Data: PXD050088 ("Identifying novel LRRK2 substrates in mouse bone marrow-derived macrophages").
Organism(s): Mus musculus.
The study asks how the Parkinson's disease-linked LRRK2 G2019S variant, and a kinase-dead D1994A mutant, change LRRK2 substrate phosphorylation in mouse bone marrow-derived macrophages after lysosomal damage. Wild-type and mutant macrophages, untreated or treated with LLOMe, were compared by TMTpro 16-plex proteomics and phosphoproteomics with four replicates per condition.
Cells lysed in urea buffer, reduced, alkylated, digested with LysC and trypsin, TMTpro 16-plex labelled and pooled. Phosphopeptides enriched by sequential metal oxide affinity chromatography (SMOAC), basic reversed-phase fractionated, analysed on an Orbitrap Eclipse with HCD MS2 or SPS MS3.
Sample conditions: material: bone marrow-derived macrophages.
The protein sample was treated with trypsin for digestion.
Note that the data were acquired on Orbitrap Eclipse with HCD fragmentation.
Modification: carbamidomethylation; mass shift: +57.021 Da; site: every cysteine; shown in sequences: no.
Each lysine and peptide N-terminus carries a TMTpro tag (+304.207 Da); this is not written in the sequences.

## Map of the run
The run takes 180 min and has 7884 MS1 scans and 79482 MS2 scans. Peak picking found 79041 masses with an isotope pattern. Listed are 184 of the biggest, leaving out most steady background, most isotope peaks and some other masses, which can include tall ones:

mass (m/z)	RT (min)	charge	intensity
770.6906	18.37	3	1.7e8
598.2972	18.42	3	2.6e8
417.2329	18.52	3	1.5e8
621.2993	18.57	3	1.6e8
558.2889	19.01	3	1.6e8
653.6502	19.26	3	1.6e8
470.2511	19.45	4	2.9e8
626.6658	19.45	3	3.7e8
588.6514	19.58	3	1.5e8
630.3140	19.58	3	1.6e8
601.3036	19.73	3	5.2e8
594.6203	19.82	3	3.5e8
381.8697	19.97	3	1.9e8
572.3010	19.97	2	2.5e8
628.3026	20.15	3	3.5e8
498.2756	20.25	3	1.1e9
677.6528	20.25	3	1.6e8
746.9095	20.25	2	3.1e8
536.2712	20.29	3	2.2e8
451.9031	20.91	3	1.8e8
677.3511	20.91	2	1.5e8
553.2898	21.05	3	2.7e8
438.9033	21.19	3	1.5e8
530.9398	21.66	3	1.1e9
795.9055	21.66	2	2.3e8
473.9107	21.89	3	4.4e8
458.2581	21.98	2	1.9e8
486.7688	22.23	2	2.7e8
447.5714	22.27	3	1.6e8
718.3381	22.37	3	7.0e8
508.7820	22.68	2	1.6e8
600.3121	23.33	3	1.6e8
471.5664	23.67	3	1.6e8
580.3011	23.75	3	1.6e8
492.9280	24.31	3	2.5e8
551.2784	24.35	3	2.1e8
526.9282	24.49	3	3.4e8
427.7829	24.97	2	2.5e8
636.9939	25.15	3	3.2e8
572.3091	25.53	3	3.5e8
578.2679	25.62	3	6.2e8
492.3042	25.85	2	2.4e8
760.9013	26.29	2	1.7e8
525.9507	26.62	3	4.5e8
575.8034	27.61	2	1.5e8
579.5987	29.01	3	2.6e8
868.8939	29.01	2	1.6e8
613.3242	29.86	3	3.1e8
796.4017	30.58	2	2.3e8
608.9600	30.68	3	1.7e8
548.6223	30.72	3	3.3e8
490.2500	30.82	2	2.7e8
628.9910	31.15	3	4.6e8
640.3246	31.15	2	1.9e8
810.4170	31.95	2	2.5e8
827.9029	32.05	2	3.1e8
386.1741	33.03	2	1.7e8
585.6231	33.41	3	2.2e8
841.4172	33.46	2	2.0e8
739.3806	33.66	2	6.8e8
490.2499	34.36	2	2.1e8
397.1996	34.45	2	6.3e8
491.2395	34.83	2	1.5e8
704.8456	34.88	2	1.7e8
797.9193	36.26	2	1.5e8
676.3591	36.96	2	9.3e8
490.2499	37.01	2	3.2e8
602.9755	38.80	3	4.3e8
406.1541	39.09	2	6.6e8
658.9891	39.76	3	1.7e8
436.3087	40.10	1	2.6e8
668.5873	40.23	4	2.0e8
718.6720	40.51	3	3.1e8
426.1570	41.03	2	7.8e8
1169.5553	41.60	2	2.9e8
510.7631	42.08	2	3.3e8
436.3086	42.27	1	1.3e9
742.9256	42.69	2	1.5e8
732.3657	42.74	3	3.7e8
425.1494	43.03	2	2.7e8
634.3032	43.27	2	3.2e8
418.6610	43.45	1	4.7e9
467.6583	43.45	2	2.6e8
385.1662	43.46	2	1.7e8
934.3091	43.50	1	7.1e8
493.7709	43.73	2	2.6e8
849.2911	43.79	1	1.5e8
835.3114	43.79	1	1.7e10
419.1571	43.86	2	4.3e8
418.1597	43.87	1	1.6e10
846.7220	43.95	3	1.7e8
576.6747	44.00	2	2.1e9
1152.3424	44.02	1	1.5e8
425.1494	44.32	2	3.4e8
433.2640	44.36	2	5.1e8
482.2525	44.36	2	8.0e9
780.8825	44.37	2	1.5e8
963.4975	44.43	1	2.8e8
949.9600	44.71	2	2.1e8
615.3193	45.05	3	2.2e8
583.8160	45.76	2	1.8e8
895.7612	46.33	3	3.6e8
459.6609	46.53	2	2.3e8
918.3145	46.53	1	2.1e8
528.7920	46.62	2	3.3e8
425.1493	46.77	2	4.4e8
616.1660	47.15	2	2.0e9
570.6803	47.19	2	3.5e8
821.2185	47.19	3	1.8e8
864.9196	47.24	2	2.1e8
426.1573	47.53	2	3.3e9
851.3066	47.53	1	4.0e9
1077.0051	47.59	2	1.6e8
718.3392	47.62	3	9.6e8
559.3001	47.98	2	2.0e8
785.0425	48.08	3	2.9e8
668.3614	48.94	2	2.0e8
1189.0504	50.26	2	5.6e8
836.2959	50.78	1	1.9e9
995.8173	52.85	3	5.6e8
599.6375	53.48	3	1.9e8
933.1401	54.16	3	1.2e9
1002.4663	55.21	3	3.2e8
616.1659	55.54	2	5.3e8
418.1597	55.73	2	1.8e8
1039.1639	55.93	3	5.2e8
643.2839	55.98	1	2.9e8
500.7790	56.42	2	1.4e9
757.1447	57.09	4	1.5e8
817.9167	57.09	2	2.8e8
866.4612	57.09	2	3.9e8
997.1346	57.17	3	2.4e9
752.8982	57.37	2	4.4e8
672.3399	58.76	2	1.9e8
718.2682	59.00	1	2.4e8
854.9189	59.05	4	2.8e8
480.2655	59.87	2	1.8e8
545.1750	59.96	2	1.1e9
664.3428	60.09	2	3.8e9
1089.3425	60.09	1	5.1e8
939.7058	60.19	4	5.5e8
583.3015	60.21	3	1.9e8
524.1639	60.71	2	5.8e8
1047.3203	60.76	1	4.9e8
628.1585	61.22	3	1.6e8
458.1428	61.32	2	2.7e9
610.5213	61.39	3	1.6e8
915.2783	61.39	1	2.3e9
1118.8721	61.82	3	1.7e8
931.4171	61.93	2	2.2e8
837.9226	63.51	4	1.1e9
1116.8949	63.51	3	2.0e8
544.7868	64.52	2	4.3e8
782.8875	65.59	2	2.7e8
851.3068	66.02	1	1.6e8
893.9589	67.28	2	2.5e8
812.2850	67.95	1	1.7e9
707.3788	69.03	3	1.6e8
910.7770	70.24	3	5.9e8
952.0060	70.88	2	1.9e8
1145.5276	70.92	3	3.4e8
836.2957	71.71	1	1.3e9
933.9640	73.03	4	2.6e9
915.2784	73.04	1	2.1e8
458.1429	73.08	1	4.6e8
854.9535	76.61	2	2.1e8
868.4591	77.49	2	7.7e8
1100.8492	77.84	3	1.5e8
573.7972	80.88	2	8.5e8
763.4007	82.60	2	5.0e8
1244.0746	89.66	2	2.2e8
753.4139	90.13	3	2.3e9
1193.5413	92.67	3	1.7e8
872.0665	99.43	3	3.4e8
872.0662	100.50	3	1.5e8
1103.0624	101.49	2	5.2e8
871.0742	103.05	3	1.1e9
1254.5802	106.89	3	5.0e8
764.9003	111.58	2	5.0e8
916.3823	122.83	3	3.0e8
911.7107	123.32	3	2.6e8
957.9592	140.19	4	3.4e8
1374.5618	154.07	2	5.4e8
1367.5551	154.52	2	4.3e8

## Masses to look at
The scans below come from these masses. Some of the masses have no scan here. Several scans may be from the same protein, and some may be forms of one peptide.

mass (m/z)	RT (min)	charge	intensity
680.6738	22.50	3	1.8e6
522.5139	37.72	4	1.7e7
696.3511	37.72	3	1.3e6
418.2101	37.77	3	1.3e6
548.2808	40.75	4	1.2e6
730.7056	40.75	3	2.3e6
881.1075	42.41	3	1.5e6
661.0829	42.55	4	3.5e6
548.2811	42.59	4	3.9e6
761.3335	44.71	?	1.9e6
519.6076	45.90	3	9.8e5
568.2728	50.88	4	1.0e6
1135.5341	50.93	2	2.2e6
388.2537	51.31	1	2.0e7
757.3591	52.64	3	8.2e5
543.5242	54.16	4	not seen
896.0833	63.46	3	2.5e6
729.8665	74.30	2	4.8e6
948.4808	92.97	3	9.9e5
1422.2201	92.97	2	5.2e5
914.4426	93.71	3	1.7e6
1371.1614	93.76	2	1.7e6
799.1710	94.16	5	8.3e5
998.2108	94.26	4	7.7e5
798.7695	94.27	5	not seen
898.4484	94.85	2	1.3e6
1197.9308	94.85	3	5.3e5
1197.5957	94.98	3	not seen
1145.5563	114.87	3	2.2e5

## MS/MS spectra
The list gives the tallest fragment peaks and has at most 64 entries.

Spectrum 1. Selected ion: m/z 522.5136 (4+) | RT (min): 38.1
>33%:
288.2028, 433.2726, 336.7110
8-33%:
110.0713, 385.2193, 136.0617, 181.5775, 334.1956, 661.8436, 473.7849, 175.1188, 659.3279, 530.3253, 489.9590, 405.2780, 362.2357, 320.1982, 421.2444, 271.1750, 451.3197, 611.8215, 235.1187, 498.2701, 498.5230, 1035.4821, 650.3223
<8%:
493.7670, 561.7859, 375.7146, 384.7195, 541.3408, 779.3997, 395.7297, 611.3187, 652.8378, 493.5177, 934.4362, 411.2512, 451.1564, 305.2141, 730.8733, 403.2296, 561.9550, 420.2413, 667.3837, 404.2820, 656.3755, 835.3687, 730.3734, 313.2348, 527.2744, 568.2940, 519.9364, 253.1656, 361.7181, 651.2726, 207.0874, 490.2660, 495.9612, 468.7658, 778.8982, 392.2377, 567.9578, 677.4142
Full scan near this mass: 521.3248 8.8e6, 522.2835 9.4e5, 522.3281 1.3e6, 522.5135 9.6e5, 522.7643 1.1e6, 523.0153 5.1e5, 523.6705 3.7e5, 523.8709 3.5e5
Fragment annotation:
  175.1188 y1
  288.2028 y2
  403.2296 y3
  336.7110 y5++
  527.2744 y8++
  362.2357 b1
  433.2726 b2
  530.3253 b3
  667.3837 b4
  334.1956 b4++
  384.7195 b5++
  271.1750 y2-NH3
  385.2193 y3-H2O
  561.7859 y9-H3PO4++
  611.3187 y10-H3PO4++
  661.8436 y11-H3PO4++
  730.3734 y12-H3PO4++
  778.8982 y13-H3PO4++
  375.7146 b5-H2O++
  468.7658 b7-H3PO4++
  659.3279 b10-H3PO4++
  405.2780 a2
  235.1187 int(PH)
  110.0713 imm H
  305.2141 intact tag
  611.8215 y10-H3PO4++ 13C
  730.8733 y12-H3PO4++ 13C
  779.3997 y13-H3PO4++ 13C
Interpretation: GAPHTVS[+79.9663]HEDIRDLR
Confidence in the match: 0.98
Protein: Liprin-alpha 1 (Ppfia1, B8QI33)

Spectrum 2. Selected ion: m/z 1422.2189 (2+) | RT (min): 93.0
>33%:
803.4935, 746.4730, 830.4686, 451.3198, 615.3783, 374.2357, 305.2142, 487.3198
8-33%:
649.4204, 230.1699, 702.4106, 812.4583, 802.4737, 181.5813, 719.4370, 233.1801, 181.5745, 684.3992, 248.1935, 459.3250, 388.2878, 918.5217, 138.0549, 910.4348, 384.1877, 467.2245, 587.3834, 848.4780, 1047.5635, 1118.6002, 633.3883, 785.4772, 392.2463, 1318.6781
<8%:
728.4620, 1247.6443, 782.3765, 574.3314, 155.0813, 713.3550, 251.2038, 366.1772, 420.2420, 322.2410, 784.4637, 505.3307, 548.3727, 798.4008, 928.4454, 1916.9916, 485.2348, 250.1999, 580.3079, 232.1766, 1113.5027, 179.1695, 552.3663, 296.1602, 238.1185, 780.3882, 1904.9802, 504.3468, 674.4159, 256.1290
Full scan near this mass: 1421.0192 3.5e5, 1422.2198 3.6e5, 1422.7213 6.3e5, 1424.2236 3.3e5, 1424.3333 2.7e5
Fragment annotation:
  451.3198 y1
  552.3663 y2
  649.4204 y3
  746.4730 y4
  803.4935 y5
  918.5217 y6
  1047.5635 y7
  1118.6002 y8
  1247.6443 y9
  1318.6781 y10
  713.3550 b3
  928.4454 b5
  728.4620 y4-H2O
  785.4772 y5-H2O
  487.3198 b2-H3PO4
  615.3783 b3-H3PO4
  702.4106 b4-H3PO4
  782.3765 b4-H2O
  830.4686 b5-H3PO4
  910.4348 b5-H2O
  155.0813 int(PG)
  238.1185 int(PGT-H2O)
  256.1290 int(PGT)
  296.1602 int(PPT)
  384.1877 int(QPGT)
  485.2348 int(PGTQT)
  305.2142 intact tag
Interpretation: S[+79.9663]LQSQPGTQTLAEAEDGPPTK
Confidence in the match: 0.99
Protein: Target of EGR1 protein 1 (Toe1, Q9D2E2)

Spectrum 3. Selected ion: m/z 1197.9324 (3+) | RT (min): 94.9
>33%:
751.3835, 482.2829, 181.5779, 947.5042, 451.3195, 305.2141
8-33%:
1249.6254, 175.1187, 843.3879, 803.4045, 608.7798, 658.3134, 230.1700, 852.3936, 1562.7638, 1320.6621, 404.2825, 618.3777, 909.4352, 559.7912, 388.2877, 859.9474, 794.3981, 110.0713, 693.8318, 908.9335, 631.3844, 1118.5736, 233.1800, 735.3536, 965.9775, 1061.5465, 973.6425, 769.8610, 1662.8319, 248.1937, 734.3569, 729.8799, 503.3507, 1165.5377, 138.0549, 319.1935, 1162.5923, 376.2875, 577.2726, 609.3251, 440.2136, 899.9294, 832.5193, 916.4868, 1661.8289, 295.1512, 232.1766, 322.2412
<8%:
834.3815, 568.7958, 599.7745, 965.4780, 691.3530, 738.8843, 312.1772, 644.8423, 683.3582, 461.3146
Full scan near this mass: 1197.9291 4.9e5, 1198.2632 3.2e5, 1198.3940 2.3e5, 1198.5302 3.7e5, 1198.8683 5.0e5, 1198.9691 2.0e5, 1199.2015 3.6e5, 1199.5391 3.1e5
Fragment annotation:
  175.1187 y1
  312.1772 y2
  482.2829 y4
  751.3835 y7
  947.5042 y9
  1061.5465 y10
  1162.5923 y11
  1249.6254 y12
  1320.6621 y13
  1562.7638 y15
  1661.8289 y16
  461.3146 b1
  608.7798 b8++
  658.3134 b9++
  693.8318 b10++
  852.3936 b13++
  908.9335 b14++
  965.4780 b15++
  295.1512 y2-NH3
  734.3569 y7-NH3
  631.3844 b3-H3PO4
  1118.5736 b8-H3PO4
  559.7912 b8-H3PO4++
  599.7745 b8-H2O++
  609.3251 b9-H3PO4++
  644.8423 b10-H3PO4++
  735.3536 b11-H2O++
  738.8843 b12-H3PO4++
  803.4045 b13-H3PO4++
  843.3879 b13-H2O++
  859.9474 b14-H3PO4++
  899.9294 b14-H2O++
  916.4868 b15-H3PO4++
  440.2136 int(PGDGL)
  577.2726 int(PGDGLH)
  110.0713 imm H
  305.2141 intact tag
  909.4352 b14++ 13C
  965.9775 b15++ 13C
  1662.8319 y16 13C
Interpretation: RTS[+79.9663]AETADVATSELLVNQASTNPVPGDGLHR with an M+1 precursor
Confidence in the match: 0.55
Other contenders: RTSAET[+79.9663]ADVATSELLVNQASTNPVPGDGLHR with an M+1 precursor (0.25); RT[+79.9663]SAETADVATSELLVNQASTNPVPGDGLHR with an M+1 precursor (0.20)
Protein: Target of EGR1 protein 1 (Toe1, Q9D2E2)

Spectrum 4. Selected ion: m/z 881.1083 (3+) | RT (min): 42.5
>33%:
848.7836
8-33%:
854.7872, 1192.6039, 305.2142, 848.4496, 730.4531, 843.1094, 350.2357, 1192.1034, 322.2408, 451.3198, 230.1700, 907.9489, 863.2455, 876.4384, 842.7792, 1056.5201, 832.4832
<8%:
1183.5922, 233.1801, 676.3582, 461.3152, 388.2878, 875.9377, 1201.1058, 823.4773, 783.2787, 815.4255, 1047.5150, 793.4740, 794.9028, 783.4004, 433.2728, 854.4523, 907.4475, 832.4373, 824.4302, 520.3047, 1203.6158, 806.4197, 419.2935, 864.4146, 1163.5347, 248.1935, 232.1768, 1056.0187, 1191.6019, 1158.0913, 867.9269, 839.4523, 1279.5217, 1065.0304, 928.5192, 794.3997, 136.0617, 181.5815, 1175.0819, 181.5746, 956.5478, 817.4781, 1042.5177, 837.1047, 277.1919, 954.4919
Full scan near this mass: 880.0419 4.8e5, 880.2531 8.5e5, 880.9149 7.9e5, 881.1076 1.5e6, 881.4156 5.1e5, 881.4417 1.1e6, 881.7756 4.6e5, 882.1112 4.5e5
Fragment annotation:
  451.3198 y1
  793.4740 y4
  794.3997 y11++
  907.4475 y13++
  461.3152 b1
  730.4531 b4-H3PO4
  956.5478 b6-H3PO4
  875.9377 b13-H3PO4++
  848.4496 precursor-H3PO4+++
  305.2142 intact tag
  794.9028 y11++ 13C
  876.4384 b13-H3PO4++ 13C
Interpretation: RTVS[+79.9663]PEGYSERSDVNEK
Confidence in the match: 0.85
Other contenders: RT[+79.9663]VSPEGYSERSDVNEK (0.05)
Protein: NK-tumor recognition protein (Nktr, P30415)

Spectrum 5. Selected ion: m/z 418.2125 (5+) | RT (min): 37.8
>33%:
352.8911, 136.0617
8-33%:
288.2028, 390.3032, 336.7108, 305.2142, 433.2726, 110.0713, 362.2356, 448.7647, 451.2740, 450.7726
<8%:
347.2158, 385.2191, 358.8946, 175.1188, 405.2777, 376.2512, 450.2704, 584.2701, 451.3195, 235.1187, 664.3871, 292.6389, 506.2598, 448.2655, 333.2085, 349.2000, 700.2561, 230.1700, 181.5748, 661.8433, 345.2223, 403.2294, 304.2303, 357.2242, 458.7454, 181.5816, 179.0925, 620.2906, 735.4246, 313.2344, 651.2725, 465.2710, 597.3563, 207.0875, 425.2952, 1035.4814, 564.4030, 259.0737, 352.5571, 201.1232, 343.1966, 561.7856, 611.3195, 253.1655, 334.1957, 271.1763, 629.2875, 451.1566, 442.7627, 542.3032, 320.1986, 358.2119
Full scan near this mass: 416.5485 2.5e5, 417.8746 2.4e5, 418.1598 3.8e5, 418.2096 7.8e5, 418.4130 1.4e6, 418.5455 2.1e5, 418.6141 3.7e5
The same neutral mass as scan 1, at another charge and at about the same time. Recurring here: that scan's b1, b2, b4++, y1, y2, y3 and y5++.
Fragment annotation:
  175.1188 y1
  288.2028 y2
  403.2294 y3
  336.7108 y5++
  458.7454 y7++
  362.2356 b1
  433.2726 b2
  334.1957 b4++
  271.1763 y2-NH3
  385.2191 y3-H2O
  542.3032 y4-NH3
  561.7856 y9-H3PO4++
  611.3195 y10-H3PO4++
  661.8433 y11-H3PO4++
  405.2777 a2
  110.0713 imm H
  305.2142 intact tag
Interpretation: GAPHTVS[+79.9663]HEDIRDLR
Confidence in the match: 0.98
Protein: Liprin-alpha 1 (Ppfia1, B8QI33)

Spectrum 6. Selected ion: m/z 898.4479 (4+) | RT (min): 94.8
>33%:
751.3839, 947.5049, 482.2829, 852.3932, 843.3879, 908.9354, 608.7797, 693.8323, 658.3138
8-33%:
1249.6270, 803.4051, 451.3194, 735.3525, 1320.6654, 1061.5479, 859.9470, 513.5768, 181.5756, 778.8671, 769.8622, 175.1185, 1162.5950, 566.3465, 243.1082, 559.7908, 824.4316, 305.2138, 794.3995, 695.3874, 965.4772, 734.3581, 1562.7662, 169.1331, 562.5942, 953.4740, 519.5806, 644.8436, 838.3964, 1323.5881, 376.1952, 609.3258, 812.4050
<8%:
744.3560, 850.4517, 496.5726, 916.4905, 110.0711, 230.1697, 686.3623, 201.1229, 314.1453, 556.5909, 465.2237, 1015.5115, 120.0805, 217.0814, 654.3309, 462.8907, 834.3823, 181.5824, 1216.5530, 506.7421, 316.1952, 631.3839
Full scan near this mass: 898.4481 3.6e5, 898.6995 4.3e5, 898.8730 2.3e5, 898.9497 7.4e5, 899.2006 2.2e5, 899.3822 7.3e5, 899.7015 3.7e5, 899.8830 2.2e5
Fragment annotation:
  175.1185 y1
  482.2829 y4
  654.3309 y6
  751.3839 y7
  376.1952 y7++
  850.4517 y8
  947.5049 y9
  1061.5479 y10
  1162.5950 y11
  1249.6270 y12
  1320.6654 y13
  1562.7662 y15
  465.2237 b5++
  1216.5530 b8
  608.7797 b8++
  658.3138 b9++
  693.8323 b10++
  744.3560 b11++
  852.3932 b13++
  908.9354 b14++
  965.4772 b15++
  734.3581 y7-NH3
  631.3839 b3-H3PO4
  316.1952 b3-H3PO4++
  506.7421 b6-H2O++
  559.7908 b8-H3PO4++
  609.3258 b9-H3PO4++
  644.8436 b10-H3PO4++
  735.3525 b11-H2O++
  778.8671 b12-H2O++
  803.4051 b13-H3PO4++
  843.3879 b13-H2O++
  859.9470 b14-H3PO4++
  916.4905 b15-H3PO4++
  217.0814 int(SE)
  243.1082 int(NQ)
  314.1453 int(NQA)
  110.0711 imm H
  305.2138 intact tag
Interpretation: RTS[+79.9663]AETADVATSELLVNQASTNPVPGDGLHR
Confidence in the match: 0.70
Other contenders: RT[+79.9663]SAETADVATSELLVNQASTNPVPGDGLHR (0.25)
Protein: Target of EGR1 protein 1 (Toe1, Q9D2E2)

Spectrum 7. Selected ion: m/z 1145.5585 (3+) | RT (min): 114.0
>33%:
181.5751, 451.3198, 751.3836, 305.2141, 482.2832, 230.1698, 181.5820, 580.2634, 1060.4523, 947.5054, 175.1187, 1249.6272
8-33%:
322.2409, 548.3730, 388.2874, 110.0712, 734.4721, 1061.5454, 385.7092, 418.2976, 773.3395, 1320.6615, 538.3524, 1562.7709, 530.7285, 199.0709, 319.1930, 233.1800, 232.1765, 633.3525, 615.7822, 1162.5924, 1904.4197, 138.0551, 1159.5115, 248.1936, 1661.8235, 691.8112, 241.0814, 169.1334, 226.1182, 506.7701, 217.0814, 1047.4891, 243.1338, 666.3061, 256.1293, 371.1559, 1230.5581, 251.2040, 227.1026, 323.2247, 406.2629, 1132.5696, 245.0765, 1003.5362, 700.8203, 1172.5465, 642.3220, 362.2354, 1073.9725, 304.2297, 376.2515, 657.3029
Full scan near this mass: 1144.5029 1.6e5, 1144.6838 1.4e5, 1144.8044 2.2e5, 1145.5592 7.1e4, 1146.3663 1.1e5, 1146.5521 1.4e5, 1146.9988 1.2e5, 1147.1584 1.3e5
Fragment annotation:
  175.1187 y1
  482.2832 y4
  751.3836 y7
  947.5054 y9
  1061.5454 y10
  1162.5924 y11
  1249.6272 y12
  1320.6615 y13
  1562.7709 y15
  1661.8235 y16
  406.2629 b1
  773.3395 b4
  1060.4523 b7
  1159.5115 b8
  1230.5581 b9
  1132.5696 b9-H3PO4
  110.0712 imm H
  305.2141 intact tag
Interpretation: TS[+79.9663]AETADVATSELLVNQASTNPVPGDGLHR
Confidence in the match: 0.90
Other contenders: T[+79.9663]SAETADVATSELLVNQASTNPVPGDGLHR (0.05)
Protein: Target of EGR1 protein 1 (Toe1, Q9D2E2)

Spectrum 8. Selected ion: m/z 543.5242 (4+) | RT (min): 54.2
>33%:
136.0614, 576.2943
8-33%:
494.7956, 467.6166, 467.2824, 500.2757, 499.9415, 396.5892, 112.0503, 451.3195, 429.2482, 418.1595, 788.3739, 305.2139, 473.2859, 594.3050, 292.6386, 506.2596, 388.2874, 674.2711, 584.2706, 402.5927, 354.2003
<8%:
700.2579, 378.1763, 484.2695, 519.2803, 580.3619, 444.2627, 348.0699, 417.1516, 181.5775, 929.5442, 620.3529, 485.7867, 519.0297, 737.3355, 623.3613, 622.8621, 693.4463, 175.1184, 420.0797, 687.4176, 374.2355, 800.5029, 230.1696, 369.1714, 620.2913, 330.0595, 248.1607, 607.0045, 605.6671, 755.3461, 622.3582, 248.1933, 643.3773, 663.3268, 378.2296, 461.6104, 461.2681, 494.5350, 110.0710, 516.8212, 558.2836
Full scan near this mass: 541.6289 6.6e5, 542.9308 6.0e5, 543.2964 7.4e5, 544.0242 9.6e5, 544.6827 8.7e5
Fragment annotation:
  451.3195 y1
  580.3619 y2
  693.4463 y3
  429.2482 y7+++
  499.9415 y9+++
  674.2711 b3
  461.2681 b2-H3PO4
  576.2943 b3-H3PO4
  788.3739 b5-H3PO4
  519.0297 precursor-H3PO4++++
  305.2139 intact tag
  500.2757 y9+++ 13C
  519.2803 precursor-H3PO4++++ 13C
Interpretation: S[+79.9663]SDPDLRRS[+79.9663]LEK
Confidence in the match: 0.70
Other contenders: SS[+79.9663]DPDLRRS[+79.9663]LEK (0.15)
Protein: Zinc finger, C3H1-type containing (Zfc3h1, B2RT41)

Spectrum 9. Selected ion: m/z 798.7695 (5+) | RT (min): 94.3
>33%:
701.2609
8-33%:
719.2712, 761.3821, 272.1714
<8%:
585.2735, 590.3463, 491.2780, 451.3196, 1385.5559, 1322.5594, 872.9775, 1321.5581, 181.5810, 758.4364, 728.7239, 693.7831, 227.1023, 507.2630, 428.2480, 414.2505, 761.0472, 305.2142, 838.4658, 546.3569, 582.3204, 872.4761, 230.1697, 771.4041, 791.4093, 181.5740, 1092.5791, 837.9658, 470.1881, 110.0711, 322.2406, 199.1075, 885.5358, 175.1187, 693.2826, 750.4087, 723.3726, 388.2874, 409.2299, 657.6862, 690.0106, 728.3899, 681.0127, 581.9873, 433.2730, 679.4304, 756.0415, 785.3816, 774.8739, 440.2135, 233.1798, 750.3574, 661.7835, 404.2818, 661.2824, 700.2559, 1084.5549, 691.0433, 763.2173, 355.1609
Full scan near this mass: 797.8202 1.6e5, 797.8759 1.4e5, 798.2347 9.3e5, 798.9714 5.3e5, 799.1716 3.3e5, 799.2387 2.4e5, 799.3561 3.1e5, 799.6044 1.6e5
Fragment annotation:
  175.1187 y1
  272.1714 y2
  409.2299 y3
  1385.5559 y11
  693.2826 y11++
  491.2780 b2
  590.3463 b3
  1321.5581 y11-CH4SO
  661.2824 y11-CH4SO++
  758.4364 b5-H3PO4
  837.9658 b13-H3PO4++
  110.0711 imm H
  305.2142 intact tag
  661.7835 y11-CH4SO++ 13C
  838.4658 b13-H3PO4++ 13C
  1322.5594 y11-CH4SO 13C
Interpretation: GEVVS[+79.9663]PLANHRLDS[+79.9663]PEVNIIPEQDECM[+15.9949]AHPR
Confidence in the match: 0.90
Protein: NK-tumor recognition protein (Nktr, P30415)

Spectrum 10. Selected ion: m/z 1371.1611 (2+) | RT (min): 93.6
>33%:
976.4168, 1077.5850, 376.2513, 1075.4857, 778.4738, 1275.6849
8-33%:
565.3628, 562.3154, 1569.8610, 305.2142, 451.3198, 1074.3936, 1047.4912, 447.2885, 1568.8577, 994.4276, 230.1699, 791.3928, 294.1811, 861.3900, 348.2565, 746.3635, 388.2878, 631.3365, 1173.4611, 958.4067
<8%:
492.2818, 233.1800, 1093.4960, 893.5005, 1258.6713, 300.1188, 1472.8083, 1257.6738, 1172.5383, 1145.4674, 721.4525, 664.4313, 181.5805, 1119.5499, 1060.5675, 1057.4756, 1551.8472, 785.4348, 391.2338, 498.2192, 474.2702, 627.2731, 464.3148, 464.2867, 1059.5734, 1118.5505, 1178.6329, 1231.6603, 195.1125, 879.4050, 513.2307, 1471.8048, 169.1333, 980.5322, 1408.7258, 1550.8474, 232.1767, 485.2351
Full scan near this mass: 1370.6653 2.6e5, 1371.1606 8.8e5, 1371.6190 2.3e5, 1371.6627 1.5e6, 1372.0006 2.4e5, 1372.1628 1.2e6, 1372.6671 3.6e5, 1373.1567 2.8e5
Fragment annotation:
  451.3198 y1
  565.3628 y2
  664.4313 y3
  721.4525 y4
  778.4738 y5
  893.5005 y6
  980.5322 y7
  1077.5850 y8
  1178.6329 y9
  1275.6849 y10
  1471.8048 y12
  1568.8577 y13
  376.2513 b1
  447.2885 b2
  562.3154 b3
  1074.3936 b7
  1173.4611 b8
  1059.5734 y8-H2O
  1060.5675 y8-NH3
  1257.6738 y10-H2O
  1550.8474 y13-H2O
  631.3365 b4-H3PO4
  746.3635 b5-H3PO4
  861.3900 b6-H3PO4
  976.4168 b7-H3PO4
  1075.4857 b8-H3PO4
  1172.5383 b9-H3PO4
  348.2565 a1
  1145.4674 a8
  195.1125 int(PP)
  294.1811 int(VPP)
  300.1188 int(PSD)
  391.2338 int(PPVP)
  492.2818 int(PPVPT)
  498.2192 int(PTPSD)
  513.2307 int(PSDGGV)
  305.2142 intact tag
  1258.6713 y10-H2O 13C
  1551.8472 y13-H2O 13C
  1569.8610 y13 13C
Interpretation: AADS[+79.9663]DDDVPPVPTPSDGGVNK
Confidence in the match: 0.99
Protein: Target of EGR1 protein 1 (Toe1, Q9D2E2)

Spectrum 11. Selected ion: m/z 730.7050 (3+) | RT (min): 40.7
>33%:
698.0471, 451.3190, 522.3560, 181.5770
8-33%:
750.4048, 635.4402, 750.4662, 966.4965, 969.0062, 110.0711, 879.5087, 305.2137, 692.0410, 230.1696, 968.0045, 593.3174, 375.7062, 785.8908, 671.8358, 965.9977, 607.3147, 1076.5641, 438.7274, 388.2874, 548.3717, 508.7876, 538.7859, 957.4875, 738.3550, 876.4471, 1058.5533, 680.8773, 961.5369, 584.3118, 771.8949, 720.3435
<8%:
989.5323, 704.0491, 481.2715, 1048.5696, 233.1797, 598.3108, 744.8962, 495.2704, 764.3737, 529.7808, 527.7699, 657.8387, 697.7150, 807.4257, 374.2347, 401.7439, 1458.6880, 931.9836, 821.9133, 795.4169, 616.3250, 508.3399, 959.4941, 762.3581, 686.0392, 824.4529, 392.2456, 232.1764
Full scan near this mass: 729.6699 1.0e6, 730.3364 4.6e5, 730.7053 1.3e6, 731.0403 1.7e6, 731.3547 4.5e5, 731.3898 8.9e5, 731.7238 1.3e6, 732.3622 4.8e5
Fragment annotation:
  451.3190 y1
  522.3560 y2
  635.4402 y3
  750.4662 y4
  879.5087 y5
  508.7876 y6++
  750.4048 b4
  375.7062 b4++
  807.4257 b5
  876.4471 b6-H3PO4
  438.7274 b6-H3PO4++
  989.5323 b7-H3PO4
  495.2704 b7-H3PO4++
  1076.5641 b8-H3PO4
  538.7859 b8-H3PO4++
  607.3147 b9-H3PO4++
  671.8358 b10-H3PO4++
  785.8908 b12-H3PO4++
  698.0471 precursor-H3PO4+++
  110.0711 imm H
  305.2137 intact tag
Interpretation: RSSDGS[+79.9663]LSHEDLAK
Confidence in the match: 0.98
Protein: Liprin-alpha 1 (Ppfia1, B8QI33)

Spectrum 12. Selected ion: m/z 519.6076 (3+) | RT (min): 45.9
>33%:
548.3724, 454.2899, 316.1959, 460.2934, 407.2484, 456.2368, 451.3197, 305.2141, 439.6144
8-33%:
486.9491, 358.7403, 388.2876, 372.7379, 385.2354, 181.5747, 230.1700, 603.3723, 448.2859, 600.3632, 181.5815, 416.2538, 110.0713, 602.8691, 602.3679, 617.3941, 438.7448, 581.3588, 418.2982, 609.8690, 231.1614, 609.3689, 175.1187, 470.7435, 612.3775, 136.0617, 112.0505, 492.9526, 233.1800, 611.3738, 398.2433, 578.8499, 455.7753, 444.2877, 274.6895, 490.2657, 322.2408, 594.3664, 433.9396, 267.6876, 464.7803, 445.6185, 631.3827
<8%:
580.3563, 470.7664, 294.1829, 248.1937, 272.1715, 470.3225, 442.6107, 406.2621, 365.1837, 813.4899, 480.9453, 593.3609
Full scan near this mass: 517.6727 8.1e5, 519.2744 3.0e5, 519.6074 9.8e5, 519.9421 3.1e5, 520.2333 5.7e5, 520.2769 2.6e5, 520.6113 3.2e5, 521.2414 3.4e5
Fragment annotation:
  451.3197 y1
  548.3724 y2
  274.6895 y2++
  231.1614 b1++
  365.1837 b3++
  617.3941 y3-H3PO4
  631.3827 b3-H3PO4
  316.1959 b3-H3PO4++
  372.7379 b4-H3PO4++
  456.2368 b5-H3PO4++
  486.9491 precursor-H3PO4+++
  305.2141 intact tag
Interpretation: RTS[+79.9663]IS[+79.9663]PK
Confidence in the match: 0.65
Other contenders: RT[+79.9663]SIS[+79.9663]PK (0.10)
Protein: NK-tumor recognition protein (Nktr, P30415), if the peptide is right

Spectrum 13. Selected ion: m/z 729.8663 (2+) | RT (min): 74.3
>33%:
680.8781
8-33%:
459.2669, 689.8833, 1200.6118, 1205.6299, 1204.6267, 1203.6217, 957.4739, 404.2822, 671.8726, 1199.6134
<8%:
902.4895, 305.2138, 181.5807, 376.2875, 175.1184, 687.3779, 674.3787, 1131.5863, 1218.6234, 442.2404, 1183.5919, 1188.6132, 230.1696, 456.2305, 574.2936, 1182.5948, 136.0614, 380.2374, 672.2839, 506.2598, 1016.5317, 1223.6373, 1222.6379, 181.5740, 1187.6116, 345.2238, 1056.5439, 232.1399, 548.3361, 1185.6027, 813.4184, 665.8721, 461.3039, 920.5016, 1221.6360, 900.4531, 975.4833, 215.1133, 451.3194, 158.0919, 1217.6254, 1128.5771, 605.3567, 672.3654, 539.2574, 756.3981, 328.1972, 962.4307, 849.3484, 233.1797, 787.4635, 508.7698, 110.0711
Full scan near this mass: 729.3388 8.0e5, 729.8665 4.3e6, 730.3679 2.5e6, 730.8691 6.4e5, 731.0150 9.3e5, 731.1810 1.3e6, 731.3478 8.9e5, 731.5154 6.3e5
Fragment annotation:
  175.1184 y1
  232.1399 y2
  345.2238 y3
  459.2669 y4
  574.2936 y5
  687.3779 y6
  404.2822 b1
  461.3039 b2
  548.3361 b3
  605.3567 b4
  158.0919 y1-NH3
  215.1133 y2-NH3
  328.1972 y3-NH3
  442.2404 y4-NH3
  756.3981 y7-H3PO4
  813.4184 y8-H3PO4
  900.4531 y9-H3PO4
  957.4739 y10-H3PO4
  674.3787 b5-H3PO4
  787.4635 b6-H3PO4
  902.4895 b7-H3PO4
  1016.5317 b8-H3PO4
  376.2875 a1
  680.8781 precursor-H3PO4++
  305.2138 intact tag
Interpretation: VGSGS[+79.9663]LDNLGR
Confidence in the match: 0.99
Protein: Liprin-alpha 1 (Ppfia1, B8QI33)

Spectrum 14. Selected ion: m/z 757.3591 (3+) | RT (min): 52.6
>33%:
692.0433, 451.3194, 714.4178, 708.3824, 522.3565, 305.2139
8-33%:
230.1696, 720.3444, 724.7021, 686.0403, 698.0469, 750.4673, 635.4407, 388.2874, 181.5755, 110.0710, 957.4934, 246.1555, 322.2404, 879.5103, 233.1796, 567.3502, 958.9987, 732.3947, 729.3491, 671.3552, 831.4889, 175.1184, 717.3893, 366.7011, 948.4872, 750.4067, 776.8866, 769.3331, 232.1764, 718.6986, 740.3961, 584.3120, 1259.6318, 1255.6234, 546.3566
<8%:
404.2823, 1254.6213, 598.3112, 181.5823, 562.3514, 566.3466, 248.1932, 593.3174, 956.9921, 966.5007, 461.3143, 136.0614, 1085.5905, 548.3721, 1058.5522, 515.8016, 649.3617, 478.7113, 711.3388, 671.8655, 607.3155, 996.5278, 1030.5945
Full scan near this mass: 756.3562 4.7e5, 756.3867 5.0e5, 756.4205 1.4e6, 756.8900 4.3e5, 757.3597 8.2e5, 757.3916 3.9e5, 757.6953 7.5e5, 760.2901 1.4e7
Fragment annotation:
  451.3194 y1
  522.3565 y2
  635.4407 y3
  750.4673 y4
  879.5103 y5
  461.3143 b1
  1085.5905 y7-H2O
  671.8655 y10-H3PO4++
  732.3947 b4-H3PO4
  366.7011 b4-H3PO4++
  478.7113 b6-H3PO4++
  769.3331 b11-H3PO4++
  724.7021 precursor-H3PO4+++
  110.0710 imm H
  305.2139 intact tag
Interpretation: RS[+79.9663]SDGS[+79.9663]LSHEDLAK
Confidence in the match: 0.45
Other contenders: RSS[+79.9663]DGS[+79.9663]LSHEDLAK (0.40); RS[+79.9663]SDGSLS[+79.9663]HEDLAK (0.10); RSS[+79.9663]DGSLS[+79.9663]HEDLAK (0.05)
Protein: Liprin-alpha 1 (Ppfia1, B8QI33)

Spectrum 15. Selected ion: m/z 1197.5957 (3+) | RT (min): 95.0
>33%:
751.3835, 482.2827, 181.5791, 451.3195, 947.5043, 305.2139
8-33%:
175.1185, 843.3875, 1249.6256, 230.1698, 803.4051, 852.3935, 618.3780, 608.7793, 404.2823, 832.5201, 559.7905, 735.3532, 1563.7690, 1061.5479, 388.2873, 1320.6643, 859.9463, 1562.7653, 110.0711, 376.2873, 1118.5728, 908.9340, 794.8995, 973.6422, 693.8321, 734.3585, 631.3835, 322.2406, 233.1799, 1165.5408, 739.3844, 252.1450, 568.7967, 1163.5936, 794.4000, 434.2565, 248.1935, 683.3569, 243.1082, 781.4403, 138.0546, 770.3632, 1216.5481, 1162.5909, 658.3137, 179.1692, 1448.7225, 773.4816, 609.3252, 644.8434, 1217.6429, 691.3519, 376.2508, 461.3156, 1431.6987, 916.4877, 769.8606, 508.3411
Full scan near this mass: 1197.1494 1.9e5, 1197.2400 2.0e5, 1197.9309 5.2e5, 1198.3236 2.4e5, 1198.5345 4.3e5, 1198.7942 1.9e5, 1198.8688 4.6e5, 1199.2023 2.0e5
Compared with scan 7, this peptide measures about 156.11 Da heavier. Shared peaks include scan 7's y4, y7, y9, y10, y11, y12, y13 and y15. Moved by the same mass: scan 7's b7 to 1216.5481 (b8 here).
Fragment annotation:
  175.1185 y1
  482.2827 y4
  751.3835 y7
  947.5043 y9
  1061.5479 y10
  1162.5909 y11
  1249.6256 y12
  1320.6643 y13
  1448.7225 y14
  1562.7653 y15
  461.3156 b1
  1216.5481 b8
  608.7793 b8++
  658.3137 b9++
  693.8321 b10++
  852.3935 b13++
  908.9340 b14++
  734.3585 y7-NH3
  1431.6987 y14-NH3
  631.3835 b3-H2O
  1118.5728 b8-H3PO4
  559.7905 b8-H3PO4++
  1217.6429 b9-H3PO4
  609.3252 b9-H3PO4++
  644.8434 b10-H3PO4++
  735.3532 b11-H2O++
  803.4051 b13-H3PO4++
  843.3875 b13-H2O++
  859.9463 b14-H3PO4++
  916.4877 b15-H3PO4++
  243.1082 int(NQ)
  110.0711 imm H
  305.2139 intact tag
  1163.5936 y11 13C
  1563.7690 y15 13C
Interpretation: RTSAET[+79.9663]ADVATSELLVNQASTNPVPGDGLHR
Confidence in the match: 0.70
Other contenders: RTS[+79.9663]AETADVATSELLVNQASTNPVPGDGLHR (0.25); RT[+79.9663]SAETADVATSELLVNQASTNPVPGDGLHR (0.05)
Protein: Target of EGR1 protein 1 (Toe1, Q9D2E2)

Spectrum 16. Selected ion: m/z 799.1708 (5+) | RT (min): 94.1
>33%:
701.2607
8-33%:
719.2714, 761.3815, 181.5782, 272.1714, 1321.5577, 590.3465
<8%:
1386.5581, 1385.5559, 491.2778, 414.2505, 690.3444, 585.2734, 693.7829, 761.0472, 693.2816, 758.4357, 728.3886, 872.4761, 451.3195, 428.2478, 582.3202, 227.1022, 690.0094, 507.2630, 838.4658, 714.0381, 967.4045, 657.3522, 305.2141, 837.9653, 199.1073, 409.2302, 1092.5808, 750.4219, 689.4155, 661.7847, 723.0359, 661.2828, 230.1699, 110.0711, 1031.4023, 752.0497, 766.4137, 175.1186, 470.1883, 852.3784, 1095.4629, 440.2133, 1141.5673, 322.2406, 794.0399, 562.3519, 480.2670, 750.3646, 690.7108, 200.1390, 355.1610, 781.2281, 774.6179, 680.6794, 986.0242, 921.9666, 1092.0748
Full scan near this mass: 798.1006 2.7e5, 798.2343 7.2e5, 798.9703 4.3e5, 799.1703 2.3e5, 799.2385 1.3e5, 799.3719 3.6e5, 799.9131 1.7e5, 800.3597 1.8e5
Fragment annotation:
  175.1186 y1
  272.1714 y2
  409.2302 y3
  480.2670 y4
  1031.4023 y8
  1385.5559 y11
  693.2816 y11++
  491.2778 b2
  590.3465 b3
  689.4155 b4
  852.3784 y7-CH4SO
  967.4045 y8-CH4SO
  1095.4629 y9-CH4SO
  1321.5577 y11-CH4SO
  661.2828 y11-CH4SO++
  758.4357 b5-H3PO4
  837.9653 b13-H3PO4++
  562.3519 a3
  110.0711 imm H
  305.2141 intact tag
  661.7847 y11-CH4SO++ 13C
  693.7829 y11++ 13C
  838.4658 b13-H3PO4++ 13C
  1386.5581 y11 13C
Interpretation: GEVVS[+79.9663]PLANHRLDS[+79.9663]PEVNIIPEQDECM[+15.9949]AHPR with an M+2 precursor
Confidence in the match: 0.80
Other contenders: GEVVS[+79.9663]PLANHRLDS[+79.9663]PEVN[+0.9840]IIPEQDECM[+15.9949]AHPR with an M+1 precursor (0.05)
Protein: NK-tumor recognition protein (Nktr, P30415)

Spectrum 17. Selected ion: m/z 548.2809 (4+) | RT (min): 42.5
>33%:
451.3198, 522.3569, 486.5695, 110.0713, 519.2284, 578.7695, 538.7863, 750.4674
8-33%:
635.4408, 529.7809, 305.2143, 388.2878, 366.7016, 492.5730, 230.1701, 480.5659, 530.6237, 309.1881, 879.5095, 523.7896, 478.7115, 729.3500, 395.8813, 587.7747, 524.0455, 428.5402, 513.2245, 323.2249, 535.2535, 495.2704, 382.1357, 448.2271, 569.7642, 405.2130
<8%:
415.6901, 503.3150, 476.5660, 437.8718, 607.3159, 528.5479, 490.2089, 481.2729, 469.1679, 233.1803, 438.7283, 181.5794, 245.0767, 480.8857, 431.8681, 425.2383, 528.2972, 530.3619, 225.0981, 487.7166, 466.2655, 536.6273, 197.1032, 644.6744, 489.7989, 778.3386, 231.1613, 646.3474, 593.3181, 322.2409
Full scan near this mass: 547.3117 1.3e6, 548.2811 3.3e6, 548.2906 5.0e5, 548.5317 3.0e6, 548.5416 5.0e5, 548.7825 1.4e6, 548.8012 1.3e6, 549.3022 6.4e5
Same neutral mass as scan 11, at another charge, but 2 min later. A modification may sit on another residue here, which would move the fragments between the two sites. The peaks in common include that scan's y1, y2, y3, y4 and y5.
Fragment annotation:
  451.3198 y1
  522.3569 y2
  635.4408 y3
  750.4674 y4
  879.5095 y5
  231.1613 b1++
  415.6901 b4++
  487.7166 b6++
  587.7747 b8++
  437.8718 b9+++
  480.8857 b10+++
  778.3386 b11++
  519.2284 b11+++
  309.1881 b3-H3PO4++
  366.7016 b4-H3PO4++
  438.7283 b6-H3PO4++
  478.7115 b6-H2O++
  495.2704 b7-H3PO4++
  535.2535 b7-H2O++
  538.7863 b8-H3PO4++
  578.7695 b8-H2O++
  607.3159 b9-H3PO4++
  729.3500 b11-H3PO4++
  523.7896 precursor-H3PO4++++
  197.1032 int(SH-CO)
  225.0981 int(SH)
  245.0767 int(ED)
  382.1357 int(HED)
  469.1679 int(SHED)
  110.0713 imm H
  305.2143 intact tag
  524.0455 precursor-H3PO4++++ 13C
Interpretation: RSS[+79.9663]DGSLSHEDLAK
Confidence in the match: 0.70
Other contenders: RS[+79.9663]SDGSLSHEDLAK (0.30)
Protein: Liprin-alpha 1 (Ppfia1, B8QI33)

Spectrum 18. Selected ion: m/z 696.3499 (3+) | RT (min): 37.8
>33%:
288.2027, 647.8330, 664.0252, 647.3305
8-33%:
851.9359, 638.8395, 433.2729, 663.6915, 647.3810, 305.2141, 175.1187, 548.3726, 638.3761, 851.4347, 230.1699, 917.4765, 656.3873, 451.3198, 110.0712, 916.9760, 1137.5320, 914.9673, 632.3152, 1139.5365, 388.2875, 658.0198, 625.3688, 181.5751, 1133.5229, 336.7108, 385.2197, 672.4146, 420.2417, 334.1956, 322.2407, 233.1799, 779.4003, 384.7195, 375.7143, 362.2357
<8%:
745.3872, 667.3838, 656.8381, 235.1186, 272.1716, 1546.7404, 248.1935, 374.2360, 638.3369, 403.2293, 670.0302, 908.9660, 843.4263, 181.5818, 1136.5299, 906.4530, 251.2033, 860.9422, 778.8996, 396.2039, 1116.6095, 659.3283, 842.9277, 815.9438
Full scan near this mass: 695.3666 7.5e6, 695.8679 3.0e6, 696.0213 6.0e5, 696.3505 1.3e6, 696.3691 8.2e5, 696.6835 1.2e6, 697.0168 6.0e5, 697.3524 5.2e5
The same neutral mass as scan 5, at another charge and at about the same time. A modification may sit on another residue here, which would move the fragments between the two sites. Recurring here: scan 5's b1, b2, b4++, y1, y2, y3 and y5++.
Fragment annotation:
  175.1187 y1
  288.2027 y2
  403.2293 y3
  672.4146 y5
  336.7108 y5++
  362.2357 b1
  433.2729 b2
  667.3838 b4
  334.1956 b4++
  385.2197 y3-H2O
  778.8996 y13-H3PO4++
  375.7143 b5-H3PO4++
  659.3283 b10-H3PO4++
  851.4347 b13-H3PO4++
  663.6915 precursor-H3PO4+++
  110.0712 imm H
  305.2141 intact tag
  779.4003 y13-H3PO4++ 13C
  851.9359 b13-H3PO4++ 13C
Interpretation: GAPHT[+79.9663]VSHEDIRDLR
Confidence in the match: 0.55
Other contenders: GAPHTVS[+79.9663]HEDIRDLR (0.40)
Protein: Liprin-alpha 1 (Ppfia1, B8QI33)

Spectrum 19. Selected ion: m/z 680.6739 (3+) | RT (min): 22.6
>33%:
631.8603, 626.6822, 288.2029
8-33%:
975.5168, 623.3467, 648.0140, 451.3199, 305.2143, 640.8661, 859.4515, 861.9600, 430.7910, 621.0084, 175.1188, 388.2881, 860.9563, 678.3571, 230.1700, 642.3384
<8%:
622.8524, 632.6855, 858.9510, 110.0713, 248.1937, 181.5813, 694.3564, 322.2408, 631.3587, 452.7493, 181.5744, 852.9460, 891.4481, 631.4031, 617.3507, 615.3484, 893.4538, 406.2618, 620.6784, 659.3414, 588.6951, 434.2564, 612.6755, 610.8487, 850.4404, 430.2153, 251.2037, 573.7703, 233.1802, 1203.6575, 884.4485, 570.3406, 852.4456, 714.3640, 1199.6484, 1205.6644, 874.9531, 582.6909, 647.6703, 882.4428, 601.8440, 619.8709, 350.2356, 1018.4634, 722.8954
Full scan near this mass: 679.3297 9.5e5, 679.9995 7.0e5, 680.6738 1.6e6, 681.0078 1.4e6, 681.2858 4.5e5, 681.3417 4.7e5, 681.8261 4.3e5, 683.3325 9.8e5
Fragment annotation:
  451.3199 y1
  430.7910 y4++
  434.2564 b1
  406.2618 a1
  648.0140 precursor-H3PO4+++
  659.3414 precursor-CH4SO+++
  305.2143 intact tag
Interpretation: EM[+15.9949]S[+79.9663]SSEEPRRK
Confidence in the match: 0.15
Other contenders: EM[+15.9949]SS[+79.9663]SEEPRRK (0.10); EM[+15.9949]SSS[+79.9663]EEPRRK (0.10)
Protein: NK-tumor recognition protein (Nktr, P30415), if the peptide is right

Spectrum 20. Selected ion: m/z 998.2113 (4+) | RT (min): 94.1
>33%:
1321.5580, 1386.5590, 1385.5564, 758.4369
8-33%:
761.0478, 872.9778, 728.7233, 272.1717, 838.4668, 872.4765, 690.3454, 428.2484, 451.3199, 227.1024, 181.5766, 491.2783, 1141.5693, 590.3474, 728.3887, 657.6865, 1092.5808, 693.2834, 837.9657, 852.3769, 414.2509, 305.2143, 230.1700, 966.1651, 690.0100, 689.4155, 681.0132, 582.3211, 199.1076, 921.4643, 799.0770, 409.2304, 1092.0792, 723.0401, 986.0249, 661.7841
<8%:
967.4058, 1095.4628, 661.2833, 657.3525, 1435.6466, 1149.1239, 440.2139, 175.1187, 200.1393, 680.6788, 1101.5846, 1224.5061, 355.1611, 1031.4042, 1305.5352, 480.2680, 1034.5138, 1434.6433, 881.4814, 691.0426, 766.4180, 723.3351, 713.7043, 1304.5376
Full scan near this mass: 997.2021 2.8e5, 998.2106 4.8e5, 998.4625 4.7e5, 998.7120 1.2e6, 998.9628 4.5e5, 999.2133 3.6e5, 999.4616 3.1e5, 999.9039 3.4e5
Same neutral mass as scan 9, in a different charge state and at about the same time. Recurring here: that scan's b2, b3, y1, y2, y3, y11 and y11++.
Fragment annotation:
  175.1187 y1
  272.1717 y2
  409.2304 y3
  480.2680 y4
  1031.4042 y8
  1385.5564 y11
  693.2834 y11++
  491.2783 b2
  590.3474 b3
  689.4155 b4
  723.3351 y6-CH4SO
  852.3769 y7-CH4SO
  967.4058 y8-CH4SO
  1095.4628 y9-CH4SO
  1224.5061 y10-CH4SO
  1321.5580 y11-CH4SO
  661.2833 y11-CH4SO++
  1434.6433 y12-CH4SO
  758.4369 b5-H3PO4
  837.9657 b13-H3PO4++
  921.4643 b14-H3PO4++
  1034.5138 b16-H3PO4++
  355.1611 int(PEQ)
  440.2139 int(PEVN)
  305.2143 intact tag
  661.7841 y11-CH4SO++ 13C
  838.4668 b13-H3PO4++ 13C
  1386.5590 y11 13C
  1435.6466 y12-CH4SO 13C
Interpretation: GEVVS[+79.9663]PLANHRLDS[+79.9663]PEVNIIPEQDECM[+15.9949]AHPR
Confidence in the match: 0.90
Protein: NK-tumor recognition protein (Nktr, P30415)

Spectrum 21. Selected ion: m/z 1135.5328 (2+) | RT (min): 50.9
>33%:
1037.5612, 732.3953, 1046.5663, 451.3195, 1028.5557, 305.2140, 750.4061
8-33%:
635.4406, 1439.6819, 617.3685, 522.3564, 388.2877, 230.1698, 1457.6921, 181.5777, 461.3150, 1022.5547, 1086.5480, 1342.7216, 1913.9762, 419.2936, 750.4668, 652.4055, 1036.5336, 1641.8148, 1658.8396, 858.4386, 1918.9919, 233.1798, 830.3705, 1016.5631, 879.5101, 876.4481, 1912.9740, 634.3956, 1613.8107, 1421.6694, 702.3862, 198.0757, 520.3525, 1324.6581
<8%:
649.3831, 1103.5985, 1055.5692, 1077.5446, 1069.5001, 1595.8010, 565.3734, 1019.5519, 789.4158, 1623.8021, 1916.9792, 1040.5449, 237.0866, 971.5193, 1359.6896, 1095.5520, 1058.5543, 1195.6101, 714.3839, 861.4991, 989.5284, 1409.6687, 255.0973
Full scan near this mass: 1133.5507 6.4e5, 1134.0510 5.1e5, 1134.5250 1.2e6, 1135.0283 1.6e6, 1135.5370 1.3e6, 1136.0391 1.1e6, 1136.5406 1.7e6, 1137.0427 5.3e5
Fragment annotation:
  451.3195 y1
  522.3564 y2
  635.4406 y3
  750.4668 y4
  879.5101 y5
  1016.5631 y6
  461.3150 b1
  830.3705 b4
  861.4991 y5-H2O
  1342.7216 y10-H3PO4
  617.3685 b3-H3PO4
  732.3953 b4-H3PO4
  789.4158 b5-H3PO4
  876.4481 b6-H3PO4
  989.5284 b7-H3PO4
  1069.5001 b7-H2O
  520.3525 a2
  1086.5480 precursor-H3PO4++
  305.2140 intact tag
Interpretation: RSS[+79.9663]DGSLS[+79.9663]HEDLAK
Confidence in the match: 0.50
Other contenders: RSS[+79.9663]DGS[+79.9663]LSHEDLAK (0.25); RS[+79.9663]SDGSLS[+79.9663]HEDLAK (0.20); RS[+79.9663]SDGS[+79.9663]LSHEDLAK (0.10)
Protein: Liprin-alpha 1 (Ppfia1, B8QI33)

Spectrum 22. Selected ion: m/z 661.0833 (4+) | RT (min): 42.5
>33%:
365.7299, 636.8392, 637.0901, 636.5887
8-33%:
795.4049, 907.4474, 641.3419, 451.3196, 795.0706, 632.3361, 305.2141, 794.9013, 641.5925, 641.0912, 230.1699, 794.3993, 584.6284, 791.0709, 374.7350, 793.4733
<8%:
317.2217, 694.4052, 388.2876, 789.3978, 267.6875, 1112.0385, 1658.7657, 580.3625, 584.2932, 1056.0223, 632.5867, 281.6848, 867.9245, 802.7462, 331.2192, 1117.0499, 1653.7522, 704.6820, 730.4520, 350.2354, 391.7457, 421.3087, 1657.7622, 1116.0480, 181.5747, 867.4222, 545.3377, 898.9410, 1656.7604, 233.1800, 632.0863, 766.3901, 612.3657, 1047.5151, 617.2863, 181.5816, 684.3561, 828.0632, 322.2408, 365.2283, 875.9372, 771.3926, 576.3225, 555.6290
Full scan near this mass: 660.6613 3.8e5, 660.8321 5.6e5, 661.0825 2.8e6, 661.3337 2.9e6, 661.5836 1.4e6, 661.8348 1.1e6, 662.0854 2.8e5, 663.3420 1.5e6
Same neutral mass as scan 4, at another charge and at about the same time. The peaks in common include scan 4's y1, y4, y11++ and y13++.
Fragment annotation:
  451.3196 y1
  580.3625 y2
  694.4052 y3
  793.4733 y4
  576.3225 y7++
  684.3561 y9++
  794.3993 y11++
  907.4474 y13++
  281.6848 b2++
  331.2192 b3++
  898.9410 y13-NH3++
  545.3377 b2-NH3
  730.4520 b4-H3PO4
  365.7299 b4-H3PO4++
  632.3361 b9-H3PO4++
  875.9372 b13-H3PO4++
  636.5887 precursor-H3PO4++++
  305.2141 intact tag
  636.8392 precursor-H3PO4++++ 13C
  637.0901 precursor-H3PO4++++ 13C2
  794.9013 y11++ 13C
Interpretation: RTVS[+79.9663]PEGYSERSDVNEK
Confidence in the match: 0.99
Protein: NK-tumor recognition protein (Nktr, P30415)

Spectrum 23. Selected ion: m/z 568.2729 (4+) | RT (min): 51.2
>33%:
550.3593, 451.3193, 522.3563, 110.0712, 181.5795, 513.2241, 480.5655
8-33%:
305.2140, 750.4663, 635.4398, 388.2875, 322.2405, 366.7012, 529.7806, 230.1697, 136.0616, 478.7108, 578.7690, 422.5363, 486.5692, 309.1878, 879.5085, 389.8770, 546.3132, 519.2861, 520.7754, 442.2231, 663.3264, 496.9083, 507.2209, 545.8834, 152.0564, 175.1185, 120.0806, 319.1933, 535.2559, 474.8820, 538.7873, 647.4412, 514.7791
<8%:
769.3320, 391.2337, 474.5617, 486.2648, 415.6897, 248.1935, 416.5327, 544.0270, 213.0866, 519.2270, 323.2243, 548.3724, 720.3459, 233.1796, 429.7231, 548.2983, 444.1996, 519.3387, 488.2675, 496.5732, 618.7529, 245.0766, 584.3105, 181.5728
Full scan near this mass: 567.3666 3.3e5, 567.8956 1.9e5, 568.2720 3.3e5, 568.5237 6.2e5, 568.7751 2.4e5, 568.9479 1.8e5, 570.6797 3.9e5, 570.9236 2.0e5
Relative to scan 11, the neutral mass is about 79.97 Da heavier. Shared peaks include that scan's y1, y2, y3, y4 and y5. Shifted by that mass, divided by the ion's charge: scan 11's b4++ to 415.6897.
Fragment annotation:
  451.3193 y1
  522.3563 y2
  635.4398 y3
  750.4663 y4
  879.5085 y5
  415.6897 b4++
  444.1996 b5++
  545.8834 b11+++
  309.1878 b3-H3PO4++
  366.7012 b4-H3PO4++
  478.7108 b6-H3PO4++
  535.2559 b7-H3PO4++
  578.7690 b8-H3PO4++
  618.7529 b8-H2O++
  769.3320 b11-H3PO4++
  110.0712 imm H
  305.2140 intact tag
Interpretation: RSS[+79.9663]DGS[+79.9663]LSHEDLAK
Confidence in the match: 0.65
Other contenders: RS[+79.9663]SDGS[+79.9663]LSHEDLAK (0.30)
Protein: Liprin-alpha 1 (Ppfia1, B8QI33)

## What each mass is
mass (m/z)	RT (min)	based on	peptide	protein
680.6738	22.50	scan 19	EM[+15.9949]S[+79.9663]SSEEPRRK (only a guess)	Nktr, if the peptide is right
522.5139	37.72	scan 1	GAPHTVS[+79.9663]HEDIRDLR	Ppfia1
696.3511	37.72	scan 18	GAPHT[+79.9663]VSHEDIRDLR (site uncertain)	Ppfia1
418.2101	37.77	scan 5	GAPHTVS[+79.9663]HEDIRDLR	Ppfia1
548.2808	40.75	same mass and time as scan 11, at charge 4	RSSDGS[+79.9663]LSHEDLAK	Ppfia1
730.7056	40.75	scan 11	RSSDGS[+79.9663]LSHEDLAK	Ppfia1
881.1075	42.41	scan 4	RTVS[+79.9663]PEGYSERSDVNEK (site uncertain)	Nktr
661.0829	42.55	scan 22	RTVS[+79.9663]PEGYSERSDVNEK	Nktr
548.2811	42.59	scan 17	RSS[+79.9663]DGSLSHEDLAK (site uncertain)	Ppfia1
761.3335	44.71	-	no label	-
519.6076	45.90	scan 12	RTS[+79.9663]IS[+79.9663]PK (uncertain)	Nktr, if the peptide is right
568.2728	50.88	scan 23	RSS[+79.9663]DGS[+79.9663]LSHEDLAK (site uncertain)	Ppfia1
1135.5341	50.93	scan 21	RSS[+79.9663]DGSLS[+79.9663]HEDLAK (site uncertain)	Ppfia1
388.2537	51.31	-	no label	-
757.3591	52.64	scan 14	RS[+79.9663]SDGS[+79.9663]LSHEDLAK (site uncertain)	Ppfia1
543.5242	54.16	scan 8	S[+79.9663]SDPDLRRS[+79.9663]LEK (site uncertain)	Zfc3h1
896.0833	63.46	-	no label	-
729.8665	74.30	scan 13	VGSGS[+79.9663]LDNLGR	Ppfia1
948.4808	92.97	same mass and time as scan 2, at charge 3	S[+79.9663]LQSQPGTQTLAEAEDGPPTK	Toe1
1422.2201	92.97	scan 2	S[+79.9663]LQSQPGTQTLAEAEDGPPTK	Toe1
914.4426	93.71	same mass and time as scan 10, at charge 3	AADS[+79.9663]DDDVPPVPTPSDGGVNK	Toe1
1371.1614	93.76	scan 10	AADS[+79.9663]DDDVPPVPTPSDGGVNK	Toe1
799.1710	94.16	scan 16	GEVVS[+79.9663]PLANHRLDS[+79.9663]PEVNIIPEQDECM[+15.9949]AHPR with an M+2 precursor (uncertain)	Nktr
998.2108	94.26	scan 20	GEVVS[+79.9663]PLANHRLDS[+79.9663]PEVNIIPEQDECM[+15.9949]AHPR	Nktr
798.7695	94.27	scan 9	GEVVS[+79.9663]PLANHRLDS[+79.9663]PEVNIIPEQDECM[+15.9949]AHPR	Nktr
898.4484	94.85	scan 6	RTS[+79.9663]AETADVATSELLVNQASTNPVPGDGLHR (site uncertain)	Toe1
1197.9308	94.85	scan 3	RTS[+79.9663]AETADVATSELLVNQASTNPVPGDGLHR with an M+1 precursor (site uncertain)	Toe1
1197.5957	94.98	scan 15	RTSAET[+79.9663]ADVATSELLVNQASTNPVPGDGLHR (site uncertain)	Toe1
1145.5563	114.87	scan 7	TS[+79.9663]AETADVATSELLVNQASTNPVPGDGLHR (site uncertain)	Toe1

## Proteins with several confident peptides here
- Scans 1, 5, 11, 13, 14, 17, 18, 21 and 23: 3 peptides of Liprin-alpha 1 (Ppfia1, B8QI33). These scans cover residues 237-250, 688-698 and 791-805 of its 1267 residues.
- Scans 2, 3, 6, 7, 10 and 15: 4 peptides of Target of EGR1 protein 1 (Toe1, Q9D2E2). These scans cover residues 2-22, 349-369 and 410-440 of its 511 residues.
- Scans 4, 9, 16, 20 and 22: 2 peptides of NK-tumor recognition protein (Nktr, P30415). These scans cover residues 252-268 and 1135-1165 of its 1453 residues. Scans 12 and 19 may belong here too.